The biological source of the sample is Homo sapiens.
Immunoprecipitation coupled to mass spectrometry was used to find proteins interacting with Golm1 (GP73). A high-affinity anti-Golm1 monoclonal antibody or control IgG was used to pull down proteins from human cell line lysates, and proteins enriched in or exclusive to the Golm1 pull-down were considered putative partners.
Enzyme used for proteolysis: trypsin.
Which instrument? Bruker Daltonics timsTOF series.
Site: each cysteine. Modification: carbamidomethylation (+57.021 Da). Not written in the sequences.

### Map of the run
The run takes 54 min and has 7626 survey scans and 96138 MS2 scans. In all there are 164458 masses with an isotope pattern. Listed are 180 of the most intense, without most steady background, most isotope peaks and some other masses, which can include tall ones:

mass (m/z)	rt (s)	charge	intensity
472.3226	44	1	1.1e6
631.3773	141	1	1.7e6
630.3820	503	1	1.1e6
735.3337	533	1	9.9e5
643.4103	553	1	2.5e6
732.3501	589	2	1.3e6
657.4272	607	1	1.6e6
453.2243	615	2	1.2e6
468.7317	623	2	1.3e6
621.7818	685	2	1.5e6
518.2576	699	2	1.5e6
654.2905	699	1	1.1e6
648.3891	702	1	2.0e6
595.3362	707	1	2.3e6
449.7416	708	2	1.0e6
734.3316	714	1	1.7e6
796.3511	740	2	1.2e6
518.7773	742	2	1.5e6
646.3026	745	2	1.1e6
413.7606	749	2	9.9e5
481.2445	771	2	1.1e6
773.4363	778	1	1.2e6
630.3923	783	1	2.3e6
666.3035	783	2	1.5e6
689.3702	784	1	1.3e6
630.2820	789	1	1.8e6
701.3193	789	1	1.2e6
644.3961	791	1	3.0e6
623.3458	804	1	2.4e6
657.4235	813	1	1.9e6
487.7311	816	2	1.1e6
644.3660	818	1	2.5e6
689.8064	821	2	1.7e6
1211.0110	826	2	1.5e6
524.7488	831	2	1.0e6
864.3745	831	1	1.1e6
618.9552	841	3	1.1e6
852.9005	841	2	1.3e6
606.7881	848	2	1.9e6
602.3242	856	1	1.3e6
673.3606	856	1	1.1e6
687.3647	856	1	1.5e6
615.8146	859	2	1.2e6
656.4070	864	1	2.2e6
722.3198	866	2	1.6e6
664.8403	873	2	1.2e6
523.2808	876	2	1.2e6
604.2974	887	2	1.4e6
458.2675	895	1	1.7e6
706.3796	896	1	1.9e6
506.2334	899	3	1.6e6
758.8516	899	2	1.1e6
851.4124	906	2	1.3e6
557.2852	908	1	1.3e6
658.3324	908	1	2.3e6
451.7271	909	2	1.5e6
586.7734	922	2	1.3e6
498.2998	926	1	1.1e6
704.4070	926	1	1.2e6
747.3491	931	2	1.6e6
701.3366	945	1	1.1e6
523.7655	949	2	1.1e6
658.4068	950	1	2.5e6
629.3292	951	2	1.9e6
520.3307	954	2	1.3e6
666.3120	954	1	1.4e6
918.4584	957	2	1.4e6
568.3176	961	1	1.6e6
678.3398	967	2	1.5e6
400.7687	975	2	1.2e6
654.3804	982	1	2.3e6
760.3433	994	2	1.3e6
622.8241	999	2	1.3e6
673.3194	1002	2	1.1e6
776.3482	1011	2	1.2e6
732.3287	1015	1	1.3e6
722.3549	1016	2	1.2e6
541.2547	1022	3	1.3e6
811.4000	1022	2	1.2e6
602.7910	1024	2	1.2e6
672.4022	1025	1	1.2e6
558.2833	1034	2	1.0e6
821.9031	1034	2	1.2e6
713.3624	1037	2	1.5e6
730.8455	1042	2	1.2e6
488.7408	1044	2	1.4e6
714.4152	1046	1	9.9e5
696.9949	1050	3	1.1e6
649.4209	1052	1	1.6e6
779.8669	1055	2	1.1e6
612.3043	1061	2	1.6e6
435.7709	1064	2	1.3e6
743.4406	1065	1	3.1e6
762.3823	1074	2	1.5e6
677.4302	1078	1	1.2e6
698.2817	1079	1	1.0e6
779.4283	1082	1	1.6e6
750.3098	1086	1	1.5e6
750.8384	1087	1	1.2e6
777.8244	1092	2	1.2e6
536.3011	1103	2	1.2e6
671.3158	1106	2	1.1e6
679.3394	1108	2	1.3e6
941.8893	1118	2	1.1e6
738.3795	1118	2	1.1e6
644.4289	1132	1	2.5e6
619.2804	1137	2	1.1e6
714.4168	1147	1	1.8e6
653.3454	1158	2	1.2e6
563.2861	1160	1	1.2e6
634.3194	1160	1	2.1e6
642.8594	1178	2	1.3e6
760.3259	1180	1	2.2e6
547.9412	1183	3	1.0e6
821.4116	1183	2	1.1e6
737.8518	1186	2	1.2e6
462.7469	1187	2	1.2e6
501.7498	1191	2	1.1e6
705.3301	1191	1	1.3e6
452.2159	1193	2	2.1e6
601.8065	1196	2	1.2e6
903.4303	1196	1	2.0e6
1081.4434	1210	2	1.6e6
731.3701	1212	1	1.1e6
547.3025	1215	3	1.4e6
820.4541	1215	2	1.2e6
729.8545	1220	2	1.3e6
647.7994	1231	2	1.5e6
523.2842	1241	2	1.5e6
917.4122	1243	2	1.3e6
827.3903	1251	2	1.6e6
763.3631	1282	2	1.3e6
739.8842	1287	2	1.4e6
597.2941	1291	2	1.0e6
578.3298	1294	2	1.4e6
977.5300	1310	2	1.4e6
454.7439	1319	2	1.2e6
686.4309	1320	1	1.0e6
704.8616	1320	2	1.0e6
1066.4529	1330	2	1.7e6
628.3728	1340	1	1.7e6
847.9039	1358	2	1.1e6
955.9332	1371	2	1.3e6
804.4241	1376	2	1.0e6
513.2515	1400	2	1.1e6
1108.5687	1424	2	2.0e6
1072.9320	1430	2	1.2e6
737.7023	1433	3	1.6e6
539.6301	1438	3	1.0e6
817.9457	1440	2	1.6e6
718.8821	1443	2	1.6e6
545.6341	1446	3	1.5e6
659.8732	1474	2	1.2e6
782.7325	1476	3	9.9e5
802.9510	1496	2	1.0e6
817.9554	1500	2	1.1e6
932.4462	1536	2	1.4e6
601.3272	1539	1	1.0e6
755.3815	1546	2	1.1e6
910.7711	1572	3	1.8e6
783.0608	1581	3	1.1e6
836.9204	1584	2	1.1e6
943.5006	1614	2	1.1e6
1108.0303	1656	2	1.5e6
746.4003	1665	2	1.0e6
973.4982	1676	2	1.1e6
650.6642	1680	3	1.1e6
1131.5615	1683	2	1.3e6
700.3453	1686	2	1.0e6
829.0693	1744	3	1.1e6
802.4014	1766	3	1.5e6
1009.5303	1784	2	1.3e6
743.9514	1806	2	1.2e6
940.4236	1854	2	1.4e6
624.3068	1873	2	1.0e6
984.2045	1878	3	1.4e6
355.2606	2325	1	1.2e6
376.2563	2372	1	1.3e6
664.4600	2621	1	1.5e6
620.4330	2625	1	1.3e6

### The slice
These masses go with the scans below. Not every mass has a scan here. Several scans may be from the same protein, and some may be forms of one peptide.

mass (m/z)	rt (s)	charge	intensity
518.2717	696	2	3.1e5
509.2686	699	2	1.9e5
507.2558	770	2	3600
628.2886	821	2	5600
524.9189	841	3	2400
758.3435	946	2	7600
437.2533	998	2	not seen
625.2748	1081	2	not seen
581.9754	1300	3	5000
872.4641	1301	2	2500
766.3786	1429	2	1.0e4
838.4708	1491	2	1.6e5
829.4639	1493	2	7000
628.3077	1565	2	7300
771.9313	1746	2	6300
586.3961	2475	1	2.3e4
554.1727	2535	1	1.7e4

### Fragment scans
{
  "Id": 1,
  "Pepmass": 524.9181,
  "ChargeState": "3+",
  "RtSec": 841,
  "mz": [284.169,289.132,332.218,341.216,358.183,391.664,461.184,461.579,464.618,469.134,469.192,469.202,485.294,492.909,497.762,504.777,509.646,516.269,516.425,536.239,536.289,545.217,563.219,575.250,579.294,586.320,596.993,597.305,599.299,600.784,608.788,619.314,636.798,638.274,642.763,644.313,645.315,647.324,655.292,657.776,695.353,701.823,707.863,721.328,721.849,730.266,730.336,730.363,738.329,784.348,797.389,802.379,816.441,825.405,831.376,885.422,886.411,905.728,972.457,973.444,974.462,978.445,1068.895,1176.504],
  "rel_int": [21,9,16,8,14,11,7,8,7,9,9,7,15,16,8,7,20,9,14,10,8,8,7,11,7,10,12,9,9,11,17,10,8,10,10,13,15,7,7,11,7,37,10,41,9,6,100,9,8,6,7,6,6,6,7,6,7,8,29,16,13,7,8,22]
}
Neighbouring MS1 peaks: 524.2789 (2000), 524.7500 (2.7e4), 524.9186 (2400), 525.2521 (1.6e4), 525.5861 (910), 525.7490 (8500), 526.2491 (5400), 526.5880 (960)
Peaks accounted for: 284.169 y2+ +HK, 597.305 y5+ +PSE, 885.422 y7+ +CK, 972.457 y8+ +S, 608.788 y10++ +ML, 644.313 y11++ +A, 701.823 y12++ +D, 730.336 y13++ +G, 579.294 y5-H2O+, 721.328 y13-H2O++
Proposed sequence: LGDAMLSCKPSEHK
Confidence: firm, 99%
Not ruled out: none in contention

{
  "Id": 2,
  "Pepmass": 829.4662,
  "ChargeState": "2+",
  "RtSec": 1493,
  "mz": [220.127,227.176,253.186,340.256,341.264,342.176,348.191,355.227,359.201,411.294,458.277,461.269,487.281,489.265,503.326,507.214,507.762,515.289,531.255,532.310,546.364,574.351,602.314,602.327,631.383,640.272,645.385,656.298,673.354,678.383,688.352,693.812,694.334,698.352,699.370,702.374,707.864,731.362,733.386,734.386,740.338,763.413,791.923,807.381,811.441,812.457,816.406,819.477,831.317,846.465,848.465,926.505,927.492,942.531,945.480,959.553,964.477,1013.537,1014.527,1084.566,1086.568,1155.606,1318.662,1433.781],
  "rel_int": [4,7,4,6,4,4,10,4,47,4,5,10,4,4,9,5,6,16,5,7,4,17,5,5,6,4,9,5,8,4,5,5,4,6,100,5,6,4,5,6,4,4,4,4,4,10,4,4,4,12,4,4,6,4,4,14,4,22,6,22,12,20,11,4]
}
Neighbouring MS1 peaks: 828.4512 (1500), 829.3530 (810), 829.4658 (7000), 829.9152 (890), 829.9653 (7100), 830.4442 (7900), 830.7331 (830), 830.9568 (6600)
Peaks accounted for: 359.201 y3+ +PSR, 458.277 y4+ +V, 515.289 y5+ +G, 602.327 y6+ +S, 926.505 y9+ +T[-18.0106]LQ, 1013.537 y10+ +S, 1084.566 y11+ +A, 1155.606 y12+ +A, 1318.662 y13+ +Y, 227.176 b2+ +LL, 340.256 b3+ +I, 503.326 b4+ +Y, 574.351 b5+ +A, 645.385 b6+ +A, 342.176 y3-NH3+, 707.864 y14-NH3++, 546.364 a5+, 348.191 internal IYA
Proposed sequence: LLIYAAST[-18.0106]LQSGVPSR
Confidence: fair, 80%
Not ruled out: none in contention

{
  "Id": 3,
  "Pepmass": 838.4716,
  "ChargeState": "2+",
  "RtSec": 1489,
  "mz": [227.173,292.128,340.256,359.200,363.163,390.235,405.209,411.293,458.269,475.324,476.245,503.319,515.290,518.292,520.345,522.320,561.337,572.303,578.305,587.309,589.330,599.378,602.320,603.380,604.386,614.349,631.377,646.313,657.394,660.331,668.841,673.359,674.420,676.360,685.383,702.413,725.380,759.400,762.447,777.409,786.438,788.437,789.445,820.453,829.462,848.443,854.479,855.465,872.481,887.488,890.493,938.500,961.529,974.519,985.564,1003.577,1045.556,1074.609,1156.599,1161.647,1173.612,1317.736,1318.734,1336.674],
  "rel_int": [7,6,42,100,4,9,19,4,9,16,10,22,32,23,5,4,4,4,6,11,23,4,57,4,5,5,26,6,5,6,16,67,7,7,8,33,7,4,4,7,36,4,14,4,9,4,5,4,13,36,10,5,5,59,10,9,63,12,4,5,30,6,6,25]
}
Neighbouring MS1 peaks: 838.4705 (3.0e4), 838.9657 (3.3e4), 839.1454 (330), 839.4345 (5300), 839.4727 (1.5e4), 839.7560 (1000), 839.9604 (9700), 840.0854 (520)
Peaks accounted for: 359.200 y3+ +PSR, 458.269 y4+ +V, 515.290 y5+ +G, 602.320 y6+ +S, 1173.612 y12+, 587.309 y12++, 1336.674 y13+ +Y, 668.841 y13++, 725.380 y14++ +I, 227.173 b2+ +LL, 340.256 b3+ +I, 503.319 b4+ +Y, 1074.609 b10+, 1161.647 b11+ +S, 1317.736 b13+ +GV, 578.305 y12-H2O++, 660.331 y13-NH3++, 475.324 a4+, 829.462 p-H2O++, 390.235 internal LIY, 1318.734 b13+ isotope
Proposed sequence: LLIYAASTLQSGVPSR
Confidence: good, 85%
Not ruled out: none in contention

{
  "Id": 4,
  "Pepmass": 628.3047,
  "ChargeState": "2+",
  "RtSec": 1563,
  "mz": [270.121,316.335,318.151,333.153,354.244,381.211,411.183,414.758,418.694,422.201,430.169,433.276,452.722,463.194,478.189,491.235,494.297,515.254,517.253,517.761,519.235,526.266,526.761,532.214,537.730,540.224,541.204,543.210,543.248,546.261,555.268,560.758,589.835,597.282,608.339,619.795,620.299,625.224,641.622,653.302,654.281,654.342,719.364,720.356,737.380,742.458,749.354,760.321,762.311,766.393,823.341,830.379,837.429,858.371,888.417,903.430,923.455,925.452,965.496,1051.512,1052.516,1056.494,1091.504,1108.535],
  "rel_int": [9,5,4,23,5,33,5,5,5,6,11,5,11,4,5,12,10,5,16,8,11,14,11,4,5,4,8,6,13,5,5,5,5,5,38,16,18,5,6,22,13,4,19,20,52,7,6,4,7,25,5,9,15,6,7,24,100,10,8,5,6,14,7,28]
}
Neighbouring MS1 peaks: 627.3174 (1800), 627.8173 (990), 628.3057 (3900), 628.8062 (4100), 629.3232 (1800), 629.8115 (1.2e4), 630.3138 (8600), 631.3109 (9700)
Peaks accounted for: 381.211 y3+ +FSK, 494.297 y4+ +I, 608.339 y5+ +N, 737.380 y6+ +E, 923.455 y7+ +W, 1051.512 y8+ +Q, 526.266 y8++, 1108.535 y9+ +G, 333.153 b3+ +FGQ, 519.235 b4+ +W, 762.311 b6+ +EN, 719.364 y6-H2O+, 720.356 y6-NH3+, 517.253 y8-H2O++, 546.261 y9-NH3++, 858.371 b7-NH3+, 1091.504 b9-H2O+, 491.235 a4+, 619.795 p-NH3++, 430.169 internal WEN, 620.299 p-NH3++ isotope, 1052.516 y8+ isotope
Proposed sequence: FGQWENIFSK
Confidence: firm, 99%
Not ruled out: none in contention

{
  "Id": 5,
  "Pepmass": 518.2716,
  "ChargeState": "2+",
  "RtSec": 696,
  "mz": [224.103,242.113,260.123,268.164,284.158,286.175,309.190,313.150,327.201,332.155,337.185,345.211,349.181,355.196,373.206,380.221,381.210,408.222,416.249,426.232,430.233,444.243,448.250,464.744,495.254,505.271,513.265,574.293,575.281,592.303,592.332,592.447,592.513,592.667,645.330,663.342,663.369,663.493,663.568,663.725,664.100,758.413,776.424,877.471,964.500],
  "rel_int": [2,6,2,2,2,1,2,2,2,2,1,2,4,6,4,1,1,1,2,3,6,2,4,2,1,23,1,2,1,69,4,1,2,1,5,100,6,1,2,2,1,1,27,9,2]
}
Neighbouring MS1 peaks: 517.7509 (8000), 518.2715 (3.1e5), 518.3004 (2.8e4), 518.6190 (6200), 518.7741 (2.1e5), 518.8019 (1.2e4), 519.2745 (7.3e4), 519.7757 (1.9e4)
Peaks accounted for: 349.181 y3+ +SSR, 448.250 y4+ +V, 505.271 y5+ +G, 592.303 y6+ +S, 663.342 y7+ +A, 776.424 y8+ +L, 877.471 y9+ +T, 964.500 y10+ +S, 260.123 b3+ +AST, 373.206 b4+ +L, 444.243 b5+ +A, 332.155 y3-NH3+, 574.293 y6-H2O+, 575.281 y6-NH3+, 645.330 y7-H2O+, 758.413 y8-H2O+, 242.113 b3-H2O+, 355.196 b4-H2O+, 426.232 b5-H2O+, 513.265 b6-H2O+, 345.211 a4+, 416.249 a5+, 268.164 internal TLA-H2O, 286.175 internal TLA
Proposed sequence: ASTLASGVSSR
Confidence: firm, 99%
Not ruled out: none in contention

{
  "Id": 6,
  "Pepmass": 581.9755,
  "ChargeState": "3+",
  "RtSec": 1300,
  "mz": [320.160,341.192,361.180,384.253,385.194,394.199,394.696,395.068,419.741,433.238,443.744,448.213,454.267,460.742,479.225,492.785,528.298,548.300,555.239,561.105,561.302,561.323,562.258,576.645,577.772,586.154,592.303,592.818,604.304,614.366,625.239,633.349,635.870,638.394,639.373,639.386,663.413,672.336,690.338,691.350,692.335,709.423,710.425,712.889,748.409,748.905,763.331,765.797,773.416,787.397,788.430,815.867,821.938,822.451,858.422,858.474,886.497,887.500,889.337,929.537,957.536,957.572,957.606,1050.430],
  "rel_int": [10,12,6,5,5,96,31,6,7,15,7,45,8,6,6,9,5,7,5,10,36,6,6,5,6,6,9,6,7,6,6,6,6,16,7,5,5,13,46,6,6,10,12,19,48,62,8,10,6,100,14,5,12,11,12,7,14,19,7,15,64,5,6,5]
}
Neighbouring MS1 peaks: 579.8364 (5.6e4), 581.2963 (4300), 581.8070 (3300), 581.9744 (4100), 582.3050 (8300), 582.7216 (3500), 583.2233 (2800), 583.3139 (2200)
Peaks accounted for: 361.180 y3+ +EGR, 448.213 y4+ +S, 561.302 y5+ +L, 690.338 y6+ +E, 787.397 y7+ +P, 394.199 y7++, 858.422 y8+ +A, 592.303 y11++ +PEV, 712.889 y13++ +IK, 748.409 y14++ +A, 821.938 y15++ +F, 320.160 b3+ +TFA, 433.238 b4+ +I, 886.497 b8+, 957.536 b9+ +A, 672.336 y6-H2O+, 385.194 y7-H2O++, 929.537 a9+, 454.267 internal KPEV, 748.905 y14++ isotope
Proposed sequence: TFAIKPEVAPELSEGR
Confidence: firm, 99%
Not ruled out: none in contention

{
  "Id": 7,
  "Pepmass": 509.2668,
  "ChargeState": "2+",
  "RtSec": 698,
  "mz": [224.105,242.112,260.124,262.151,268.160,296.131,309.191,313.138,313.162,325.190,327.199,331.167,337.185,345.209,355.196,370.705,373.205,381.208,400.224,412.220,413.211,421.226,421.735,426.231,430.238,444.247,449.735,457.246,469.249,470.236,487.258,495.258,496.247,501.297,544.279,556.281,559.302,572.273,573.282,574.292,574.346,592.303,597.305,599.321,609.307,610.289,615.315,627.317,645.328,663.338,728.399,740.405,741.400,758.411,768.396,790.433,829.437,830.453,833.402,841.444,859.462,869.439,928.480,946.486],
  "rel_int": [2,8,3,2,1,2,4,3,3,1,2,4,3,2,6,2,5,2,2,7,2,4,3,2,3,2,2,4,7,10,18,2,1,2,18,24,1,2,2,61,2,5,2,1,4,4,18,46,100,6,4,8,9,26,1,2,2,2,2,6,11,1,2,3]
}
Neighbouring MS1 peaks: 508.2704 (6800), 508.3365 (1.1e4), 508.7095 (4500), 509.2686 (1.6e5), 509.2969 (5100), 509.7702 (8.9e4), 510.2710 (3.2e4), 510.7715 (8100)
Against scan 5, this peptide measures about 18.01 Da lighter. The peaks in common include scan 5's b3+, b4+ and b5+. Moved by the same mass: scan 5's y3+ to 331.167, y4+ to 430.238, y5+ to 487.258, y6+ to 574.292, y7+ to 645.328.
Peaks accounted for: 262.151 y2+ +SR, 331.167 y3+ +S[-18.0106], 430.238 y4+ +V, 487.258 y5+ +G, 574.292 y6+ +S, 645.328 y7+ +A, 758.411 y8+ +L, 859.462 y9+ +T, 946.486 y10+ +S, 260.124 b3+ +AST, 373.205 b4+ +L, 444.247 b5+ +A, 313.162 y3-H2O+, 412.220 y4-H2O+, 413.211 y4-NH3+, 469.249 y5-H2O+, 470.236 y5-NH3+, 556.281 y6-H2O+, 627.317 y7-H2O+, 740.405 y8-H2O+, 370.705 y8-H2O++, 841.444 y9-H2O+, 421.226 y9-H2O++, 928.480 y10-H2O+, 242.112 b3-H2O+, 355.196 b4-H2O+, 426.231 b5-H2O+, 345.209 a4+
Proposed sequence: ASTLASGVS[-18.0106]SR
Confidence: fair, 80%
Not ruled out: ASTLASGVSS[-18.0106]R (speculative, 10%)
Localization is not certain.

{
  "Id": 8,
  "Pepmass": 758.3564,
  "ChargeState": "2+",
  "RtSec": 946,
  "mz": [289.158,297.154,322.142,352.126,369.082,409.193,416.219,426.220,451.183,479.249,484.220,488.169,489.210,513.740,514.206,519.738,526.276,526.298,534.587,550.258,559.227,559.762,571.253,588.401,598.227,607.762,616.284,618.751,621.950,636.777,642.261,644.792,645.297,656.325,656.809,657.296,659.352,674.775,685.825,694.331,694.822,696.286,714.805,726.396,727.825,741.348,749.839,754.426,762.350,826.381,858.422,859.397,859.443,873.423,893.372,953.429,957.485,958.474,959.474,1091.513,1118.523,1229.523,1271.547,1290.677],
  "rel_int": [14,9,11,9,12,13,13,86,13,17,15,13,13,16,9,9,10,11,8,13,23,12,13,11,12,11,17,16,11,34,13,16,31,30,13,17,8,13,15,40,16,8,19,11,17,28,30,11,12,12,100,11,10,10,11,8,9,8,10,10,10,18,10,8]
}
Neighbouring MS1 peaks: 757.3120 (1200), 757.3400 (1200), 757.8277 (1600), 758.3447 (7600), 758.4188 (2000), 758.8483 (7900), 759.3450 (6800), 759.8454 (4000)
Peaks accounted for: 289.158 y2+ +NR, 426.220 y3+ +H, 656.325 y5+ +MV, 858.422 y7+ +TT, 957.485 y8+ +V, 479.249 y8++, 616.284 y10++ +NC, 644.792 y11++ +G, 694.331 y12++ +V, 559.227 b6+, 409.193 y3-NH3+, 550.258 y9-H2O++, 607.762 y10-NH3++, 1271.547 y11-NH3+, 685.825 y12-NH3++, 749.839 p-NH3++
Proposed sequence: GAVGNCVTTMVHNR
Confidence: firm, 99%
Not ruled out: none in contention

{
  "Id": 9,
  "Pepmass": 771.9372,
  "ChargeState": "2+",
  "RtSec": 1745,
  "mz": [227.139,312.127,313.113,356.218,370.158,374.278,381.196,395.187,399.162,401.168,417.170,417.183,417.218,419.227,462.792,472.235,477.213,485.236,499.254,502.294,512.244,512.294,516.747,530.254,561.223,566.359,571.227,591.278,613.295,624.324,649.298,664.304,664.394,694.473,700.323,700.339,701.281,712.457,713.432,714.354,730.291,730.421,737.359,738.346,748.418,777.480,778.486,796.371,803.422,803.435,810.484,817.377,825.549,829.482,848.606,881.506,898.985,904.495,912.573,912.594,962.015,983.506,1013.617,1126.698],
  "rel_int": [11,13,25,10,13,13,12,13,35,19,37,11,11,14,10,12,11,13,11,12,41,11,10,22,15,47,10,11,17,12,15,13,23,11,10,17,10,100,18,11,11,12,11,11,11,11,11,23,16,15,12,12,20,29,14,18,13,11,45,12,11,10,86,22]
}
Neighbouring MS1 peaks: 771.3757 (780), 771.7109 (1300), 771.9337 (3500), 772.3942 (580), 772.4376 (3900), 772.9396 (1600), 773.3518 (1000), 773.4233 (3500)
Peaks accounted for: 712.457 y6+, 825.549 y7+ +L, 912.573 y8+ +S, 1013.617 y9+ +T, 1126.698 y10+ +L, 664.394 y12++ +NS, 417.170 b4+, 530.254 b5+ +L, 312.127 b3-H2O+, 313.113 b3-NH3+, 399.162 b4-H2O+, 512.244 b5-H2O+, 613.295 b6-H2O+, 700.323 b7-H2O+, 356.218 internal LEI
Proposed sequence: SQNSLTSLPLEILK
Confidence: good, 90%
Not ruled out: none in contention

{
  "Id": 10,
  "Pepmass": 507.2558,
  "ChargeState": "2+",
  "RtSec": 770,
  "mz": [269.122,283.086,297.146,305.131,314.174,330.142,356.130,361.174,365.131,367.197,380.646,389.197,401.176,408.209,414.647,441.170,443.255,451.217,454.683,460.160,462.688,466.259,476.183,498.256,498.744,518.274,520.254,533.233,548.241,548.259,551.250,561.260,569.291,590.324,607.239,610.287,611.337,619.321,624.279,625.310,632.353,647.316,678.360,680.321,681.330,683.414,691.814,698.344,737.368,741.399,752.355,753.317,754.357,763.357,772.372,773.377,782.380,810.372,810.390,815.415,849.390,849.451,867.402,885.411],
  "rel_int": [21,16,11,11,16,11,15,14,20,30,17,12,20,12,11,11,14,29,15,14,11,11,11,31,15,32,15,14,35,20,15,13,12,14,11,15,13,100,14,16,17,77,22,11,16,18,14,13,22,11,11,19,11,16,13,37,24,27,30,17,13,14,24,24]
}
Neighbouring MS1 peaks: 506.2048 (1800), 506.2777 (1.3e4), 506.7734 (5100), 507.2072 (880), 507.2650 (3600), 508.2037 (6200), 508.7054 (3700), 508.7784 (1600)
Peaks accounted for: 367.197 y3+ +YGK, 466.259 y4+ +V, 401.176 b3+ +ERD, 548.241 b4+ +F, 647.316 b5+ +V, 810.372 b6+ +Y, 867.402 b7+ +G, 269.122 b2-NH3+, 849.390 b7-H2O+, 619.321 a5+, 782.380 a6+, 498.256 p-H2O++, 498.744 p-NH3++
Proposed sequence: ERDFVYGK
Confidence: good, 95%
Not ruled out: none in contention

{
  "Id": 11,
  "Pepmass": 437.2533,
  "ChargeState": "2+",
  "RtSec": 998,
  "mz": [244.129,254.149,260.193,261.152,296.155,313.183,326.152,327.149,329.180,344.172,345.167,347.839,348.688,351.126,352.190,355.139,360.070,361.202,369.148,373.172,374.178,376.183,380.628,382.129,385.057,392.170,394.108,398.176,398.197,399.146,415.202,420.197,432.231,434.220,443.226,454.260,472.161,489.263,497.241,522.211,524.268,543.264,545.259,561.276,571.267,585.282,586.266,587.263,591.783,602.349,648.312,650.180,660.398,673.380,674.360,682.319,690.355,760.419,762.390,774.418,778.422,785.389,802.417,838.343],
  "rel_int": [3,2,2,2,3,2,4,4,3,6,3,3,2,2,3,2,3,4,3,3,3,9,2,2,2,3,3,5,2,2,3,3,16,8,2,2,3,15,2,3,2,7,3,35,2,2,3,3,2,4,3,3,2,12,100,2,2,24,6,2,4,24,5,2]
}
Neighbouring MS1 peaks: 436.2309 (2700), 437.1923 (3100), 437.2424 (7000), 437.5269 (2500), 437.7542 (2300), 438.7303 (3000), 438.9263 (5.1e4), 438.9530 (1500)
Peaks accounted for: 261.152 y2+ +NK, 376.183 y3+ +D, 489.263 y4+ +L, 602.349 y5+ +L, 673.380 y6+ +A, 760.419 y7+ +S, 244.129 y2-NH3+, 254.149 b3-H2O+
Proposed sequence: ISALLDNK
Confidence: firm, 99%
Not ruled out: none in contention

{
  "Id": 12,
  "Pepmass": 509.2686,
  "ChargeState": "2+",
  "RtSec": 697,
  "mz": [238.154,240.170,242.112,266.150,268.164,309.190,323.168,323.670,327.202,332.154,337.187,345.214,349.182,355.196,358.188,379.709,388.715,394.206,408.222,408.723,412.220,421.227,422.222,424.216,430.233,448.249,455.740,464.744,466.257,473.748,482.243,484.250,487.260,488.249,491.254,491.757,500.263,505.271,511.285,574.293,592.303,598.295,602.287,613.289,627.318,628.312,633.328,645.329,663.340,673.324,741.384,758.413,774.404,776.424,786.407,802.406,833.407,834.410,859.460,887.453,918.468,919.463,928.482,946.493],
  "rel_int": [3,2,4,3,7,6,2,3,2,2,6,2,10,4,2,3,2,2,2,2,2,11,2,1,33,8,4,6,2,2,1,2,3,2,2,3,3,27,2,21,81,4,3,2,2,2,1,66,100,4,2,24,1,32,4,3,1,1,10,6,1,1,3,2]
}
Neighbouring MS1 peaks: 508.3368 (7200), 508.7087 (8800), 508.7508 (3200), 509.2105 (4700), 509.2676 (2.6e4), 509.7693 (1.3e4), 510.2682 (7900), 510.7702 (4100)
Against scan 5, this peptide measures about 18.01 Da lighter. Shared peaks include that scan's y3+, y4+, y5+, y6+, y7+ and y8+. Shifted by that mass: scan 5's b3+ to 242.112, b4+ to 355.196, y9+ to 859.460, y10+ to 946.493.
Peaks accounted for: 349.182 y3+ +SSR, 448.249 y4+ +V, 505.271 y5+ +G, 592.303 y6+ +S, 663.340 y7+ +A, 776.424 y8+ +L, 388.715 y8++, 859.460 y9+ +T[-18.0106], 430.233 y9++, 946.493 y10+ +S, 473.748 y10++, 242.112 b3+ +AST[-18.0106], 355.196 b4+ +L, 332.154 y3-NH3+, 487.260 y5-H2O+, 488.249 y5-NH3+, 574.293 y6-H2O+, 645.329 y7-H2O+, 323.168 y7-H2O++, 758.413 y8-H2O+, 379.709 y8-H2O++, 421.227 y9-H2O++, 928.482 y10-H2O+, 464.744 y10-H2O++, 337.187 b4-H2O+, 408.222 b5-H2O+, 327.202 a4+, 500.263 p-H2O++, 268.164 internal T[-18.0106]LA
Proposed sequence: AST[-18.0106]LASGVSSR
Confidence: fair, 70%
Not ruled out: none in contention

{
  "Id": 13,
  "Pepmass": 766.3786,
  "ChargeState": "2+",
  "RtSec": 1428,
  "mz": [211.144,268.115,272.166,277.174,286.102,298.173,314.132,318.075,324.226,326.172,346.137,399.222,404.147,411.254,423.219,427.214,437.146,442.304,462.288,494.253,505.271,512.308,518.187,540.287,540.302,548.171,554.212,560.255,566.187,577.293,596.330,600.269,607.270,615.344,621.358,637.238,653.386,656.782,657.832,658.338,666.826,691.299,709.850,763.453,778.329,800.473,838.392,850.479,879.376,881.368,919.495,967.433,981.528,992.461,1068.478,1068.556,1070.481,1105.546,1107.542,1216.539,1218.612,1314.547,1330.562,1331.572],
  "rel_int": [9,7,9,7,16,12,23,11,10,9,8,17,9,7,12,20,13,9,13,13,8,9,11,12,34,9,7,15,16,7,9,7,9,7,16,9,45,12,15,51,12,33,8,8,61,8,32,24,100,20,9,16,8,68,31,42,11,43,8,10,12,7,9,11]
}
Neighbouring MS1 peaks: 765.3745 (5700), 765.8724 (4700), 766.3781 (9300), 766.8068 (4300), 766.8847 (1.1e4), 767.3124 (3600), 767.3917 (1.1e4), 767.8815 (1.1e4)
Peaks accounted for: 272.166 y2+ +PR, 560.255 y4+ +CQ, 691.299 y5+ +M, 778.329 y6+ +S, 879.376 y7+ +T, 992.461 y8+ +L, 1105.546 y9+ +L, 1218.612 y10+ +I, 658.338 y11++ +P, 314.132 b3+ +TDP, 427.214 b4+ +I, 540.302 b5+ +L, 653.386 b6+ +L, 399.222 a4+, 512.308 a5+, 211.144 internal PI, 324.226 internal PIL, 326.172 internal DPI
Proposed sequence: TDPILLTSMCQPR
Confidence: firm, 99%
Not ruled out: none in contention

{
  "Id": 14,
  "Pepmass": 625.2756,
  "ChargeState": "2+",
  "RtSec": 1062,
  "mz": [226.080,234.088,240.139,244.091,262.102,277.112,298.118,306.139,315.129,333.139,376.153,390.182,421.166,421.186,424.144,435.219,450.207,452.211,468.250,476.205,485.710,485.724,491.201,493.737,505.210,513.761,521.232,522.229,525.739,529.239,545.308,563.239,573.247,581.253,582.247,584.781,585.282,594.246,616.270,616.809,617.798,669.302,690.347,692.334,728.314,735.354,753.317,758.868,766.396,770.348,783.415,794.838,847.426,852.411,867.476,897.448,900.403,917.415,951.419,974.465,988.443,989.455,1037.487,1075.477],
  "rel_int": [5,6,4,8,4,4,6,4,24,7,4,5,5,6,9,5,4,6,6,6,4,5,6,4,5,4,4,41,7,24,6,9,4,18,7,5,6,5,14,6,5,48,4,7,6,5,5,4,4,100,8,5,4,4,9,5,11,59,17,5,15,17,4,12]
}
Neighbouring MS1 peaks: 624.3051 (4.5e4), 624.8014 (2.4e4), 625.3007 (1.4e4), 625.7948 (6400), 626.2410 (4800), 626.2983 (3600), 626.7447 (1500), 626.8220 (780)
Peaks accounted for: 421.186 y3+ +CNK, 522.229 y4+ +T, 669.302 y5+ +F, 770.348 y6+ +T, 917.415 y7+ +F, 988.443 y8+ +A, 1075.477 y9+ +S, 262.102 b3+ +SSS, 333.139 b4+ +A, 581.253 b6+ +FT, 728.314 b7+ +F, 505.210 y4-NH3+, 753.317 y6-NH3+, 900.403 y7-NH3+, 450.207 y7-H2O++, 485.724 y8-H2O++, 529.239 y9-H2O++, 573.247 y10-NH3++, 244.091 b3-H2O+, 315.129 b4-H2O+, 563.239 b6-H2O+, 616.270 p-H2O++, 989.455 y8+ isotope
Proposed sequence: SSSAFTFTCNK
Confidence: firm, 99%
Not ruled out: none in contention

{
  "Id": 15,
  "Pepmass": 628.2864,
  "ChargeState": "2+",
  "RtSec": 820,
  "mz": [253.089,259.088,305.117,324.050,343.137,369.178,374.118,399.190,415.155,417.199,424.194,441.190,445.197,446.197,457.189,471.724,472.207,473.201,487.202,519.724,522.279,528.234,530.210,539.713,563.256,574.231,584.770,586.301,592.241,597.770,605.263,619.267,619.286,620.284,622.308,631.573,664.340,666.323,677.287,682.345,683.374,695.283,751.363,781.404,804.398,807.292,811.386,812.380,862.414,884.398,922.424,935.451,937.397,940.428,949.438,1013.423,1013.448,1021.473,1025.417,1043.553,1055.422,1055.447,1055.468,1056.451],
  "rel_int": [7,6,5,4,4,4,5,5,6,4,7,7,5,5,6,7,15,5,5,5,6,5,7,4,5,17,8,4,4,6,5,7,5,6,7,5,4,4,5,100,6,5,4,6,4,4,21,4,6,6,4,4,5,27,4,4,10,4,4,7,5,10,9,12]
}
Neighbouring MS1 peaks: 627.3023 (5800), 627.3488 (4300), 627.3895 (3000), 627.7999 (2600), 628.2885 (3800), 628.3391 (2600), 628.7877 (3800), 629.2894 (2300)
Peaks accounted for: 472.207 y3+ +CHR, 682.345 y5+ +PI, 811.386 y6+ +E, 940.428 y7+ +E, 1055.468 y8+ +D, 528.234 y8++, 584.770 y9++ +L, 445.197 b4+, 574.231 b5+ +E, 922.424 y7-H2O+, 519.724 y8-NH3++, 417.199 a4+, 619.286 p-H2O++, 374.118 internal DEE, 487.202 internal LDEE
Proposed sequence: SLDEEPICHR
Confidence: firm, 99%
Not ruled out: none in contention

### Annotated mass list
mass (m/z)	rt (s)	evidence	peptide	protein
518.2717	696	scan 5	ASTLASGVSSR	-
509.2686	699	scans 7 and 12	ASTLASGVS[-18.0106]SR (site uncertain)	-
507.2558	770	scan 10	ERDFVYGK	FBXO40
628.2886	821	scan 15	SLDEEPICHR	PPP1R12B
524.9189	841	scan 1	LGDAMLSCKPSEHK	FBXO40
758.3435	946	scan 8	GAVGNCVTTMVHNR	CEP131
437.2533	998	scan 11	ISALLDNK	PPP1R12B
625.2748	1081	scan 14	SSSAFTFTCNK	FBXO40
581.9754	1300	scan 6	TFAIKPEVAPELSEGR	FBXO40
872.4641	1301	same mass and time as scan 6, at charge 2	TFAIKPEVAPELSEGR	FBXO40
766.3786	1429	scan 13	TDPILLTSMCQPR	FBXO40
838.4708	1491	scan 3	LLIYAASTLQSGVPSR	IGKV1-27 (or a close relative)
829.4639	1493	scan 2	LLIYAAST[-18.0106]LQSGVPSR (uncertain)	IGKV1-27 (or a close relative), if the peptide is right
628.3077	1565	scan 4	FGQWENIFSK	FBXO40
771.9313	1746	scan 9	SQNSLTSLPLEILK	FBXO40
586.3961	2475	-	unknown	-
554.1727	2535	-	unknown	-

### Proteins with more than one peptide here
- Scans 1, 4, 6, 9, 10, 13 and 14: 7 peptides of F-box only protein 40 (FBXO40, Q9UH90). These scans cover residues 215-224, 331-338, 363-376, 471-481, 542-557, 569-582 and 676-688 of its 709 residues.
- Scans 11 and 15: 2 peptides of Protein phosphatase 1 regulatory subunit 12B (PPP1R12B, O60237). These scans cover residues 477-484 and 711-720 of its 982 residues.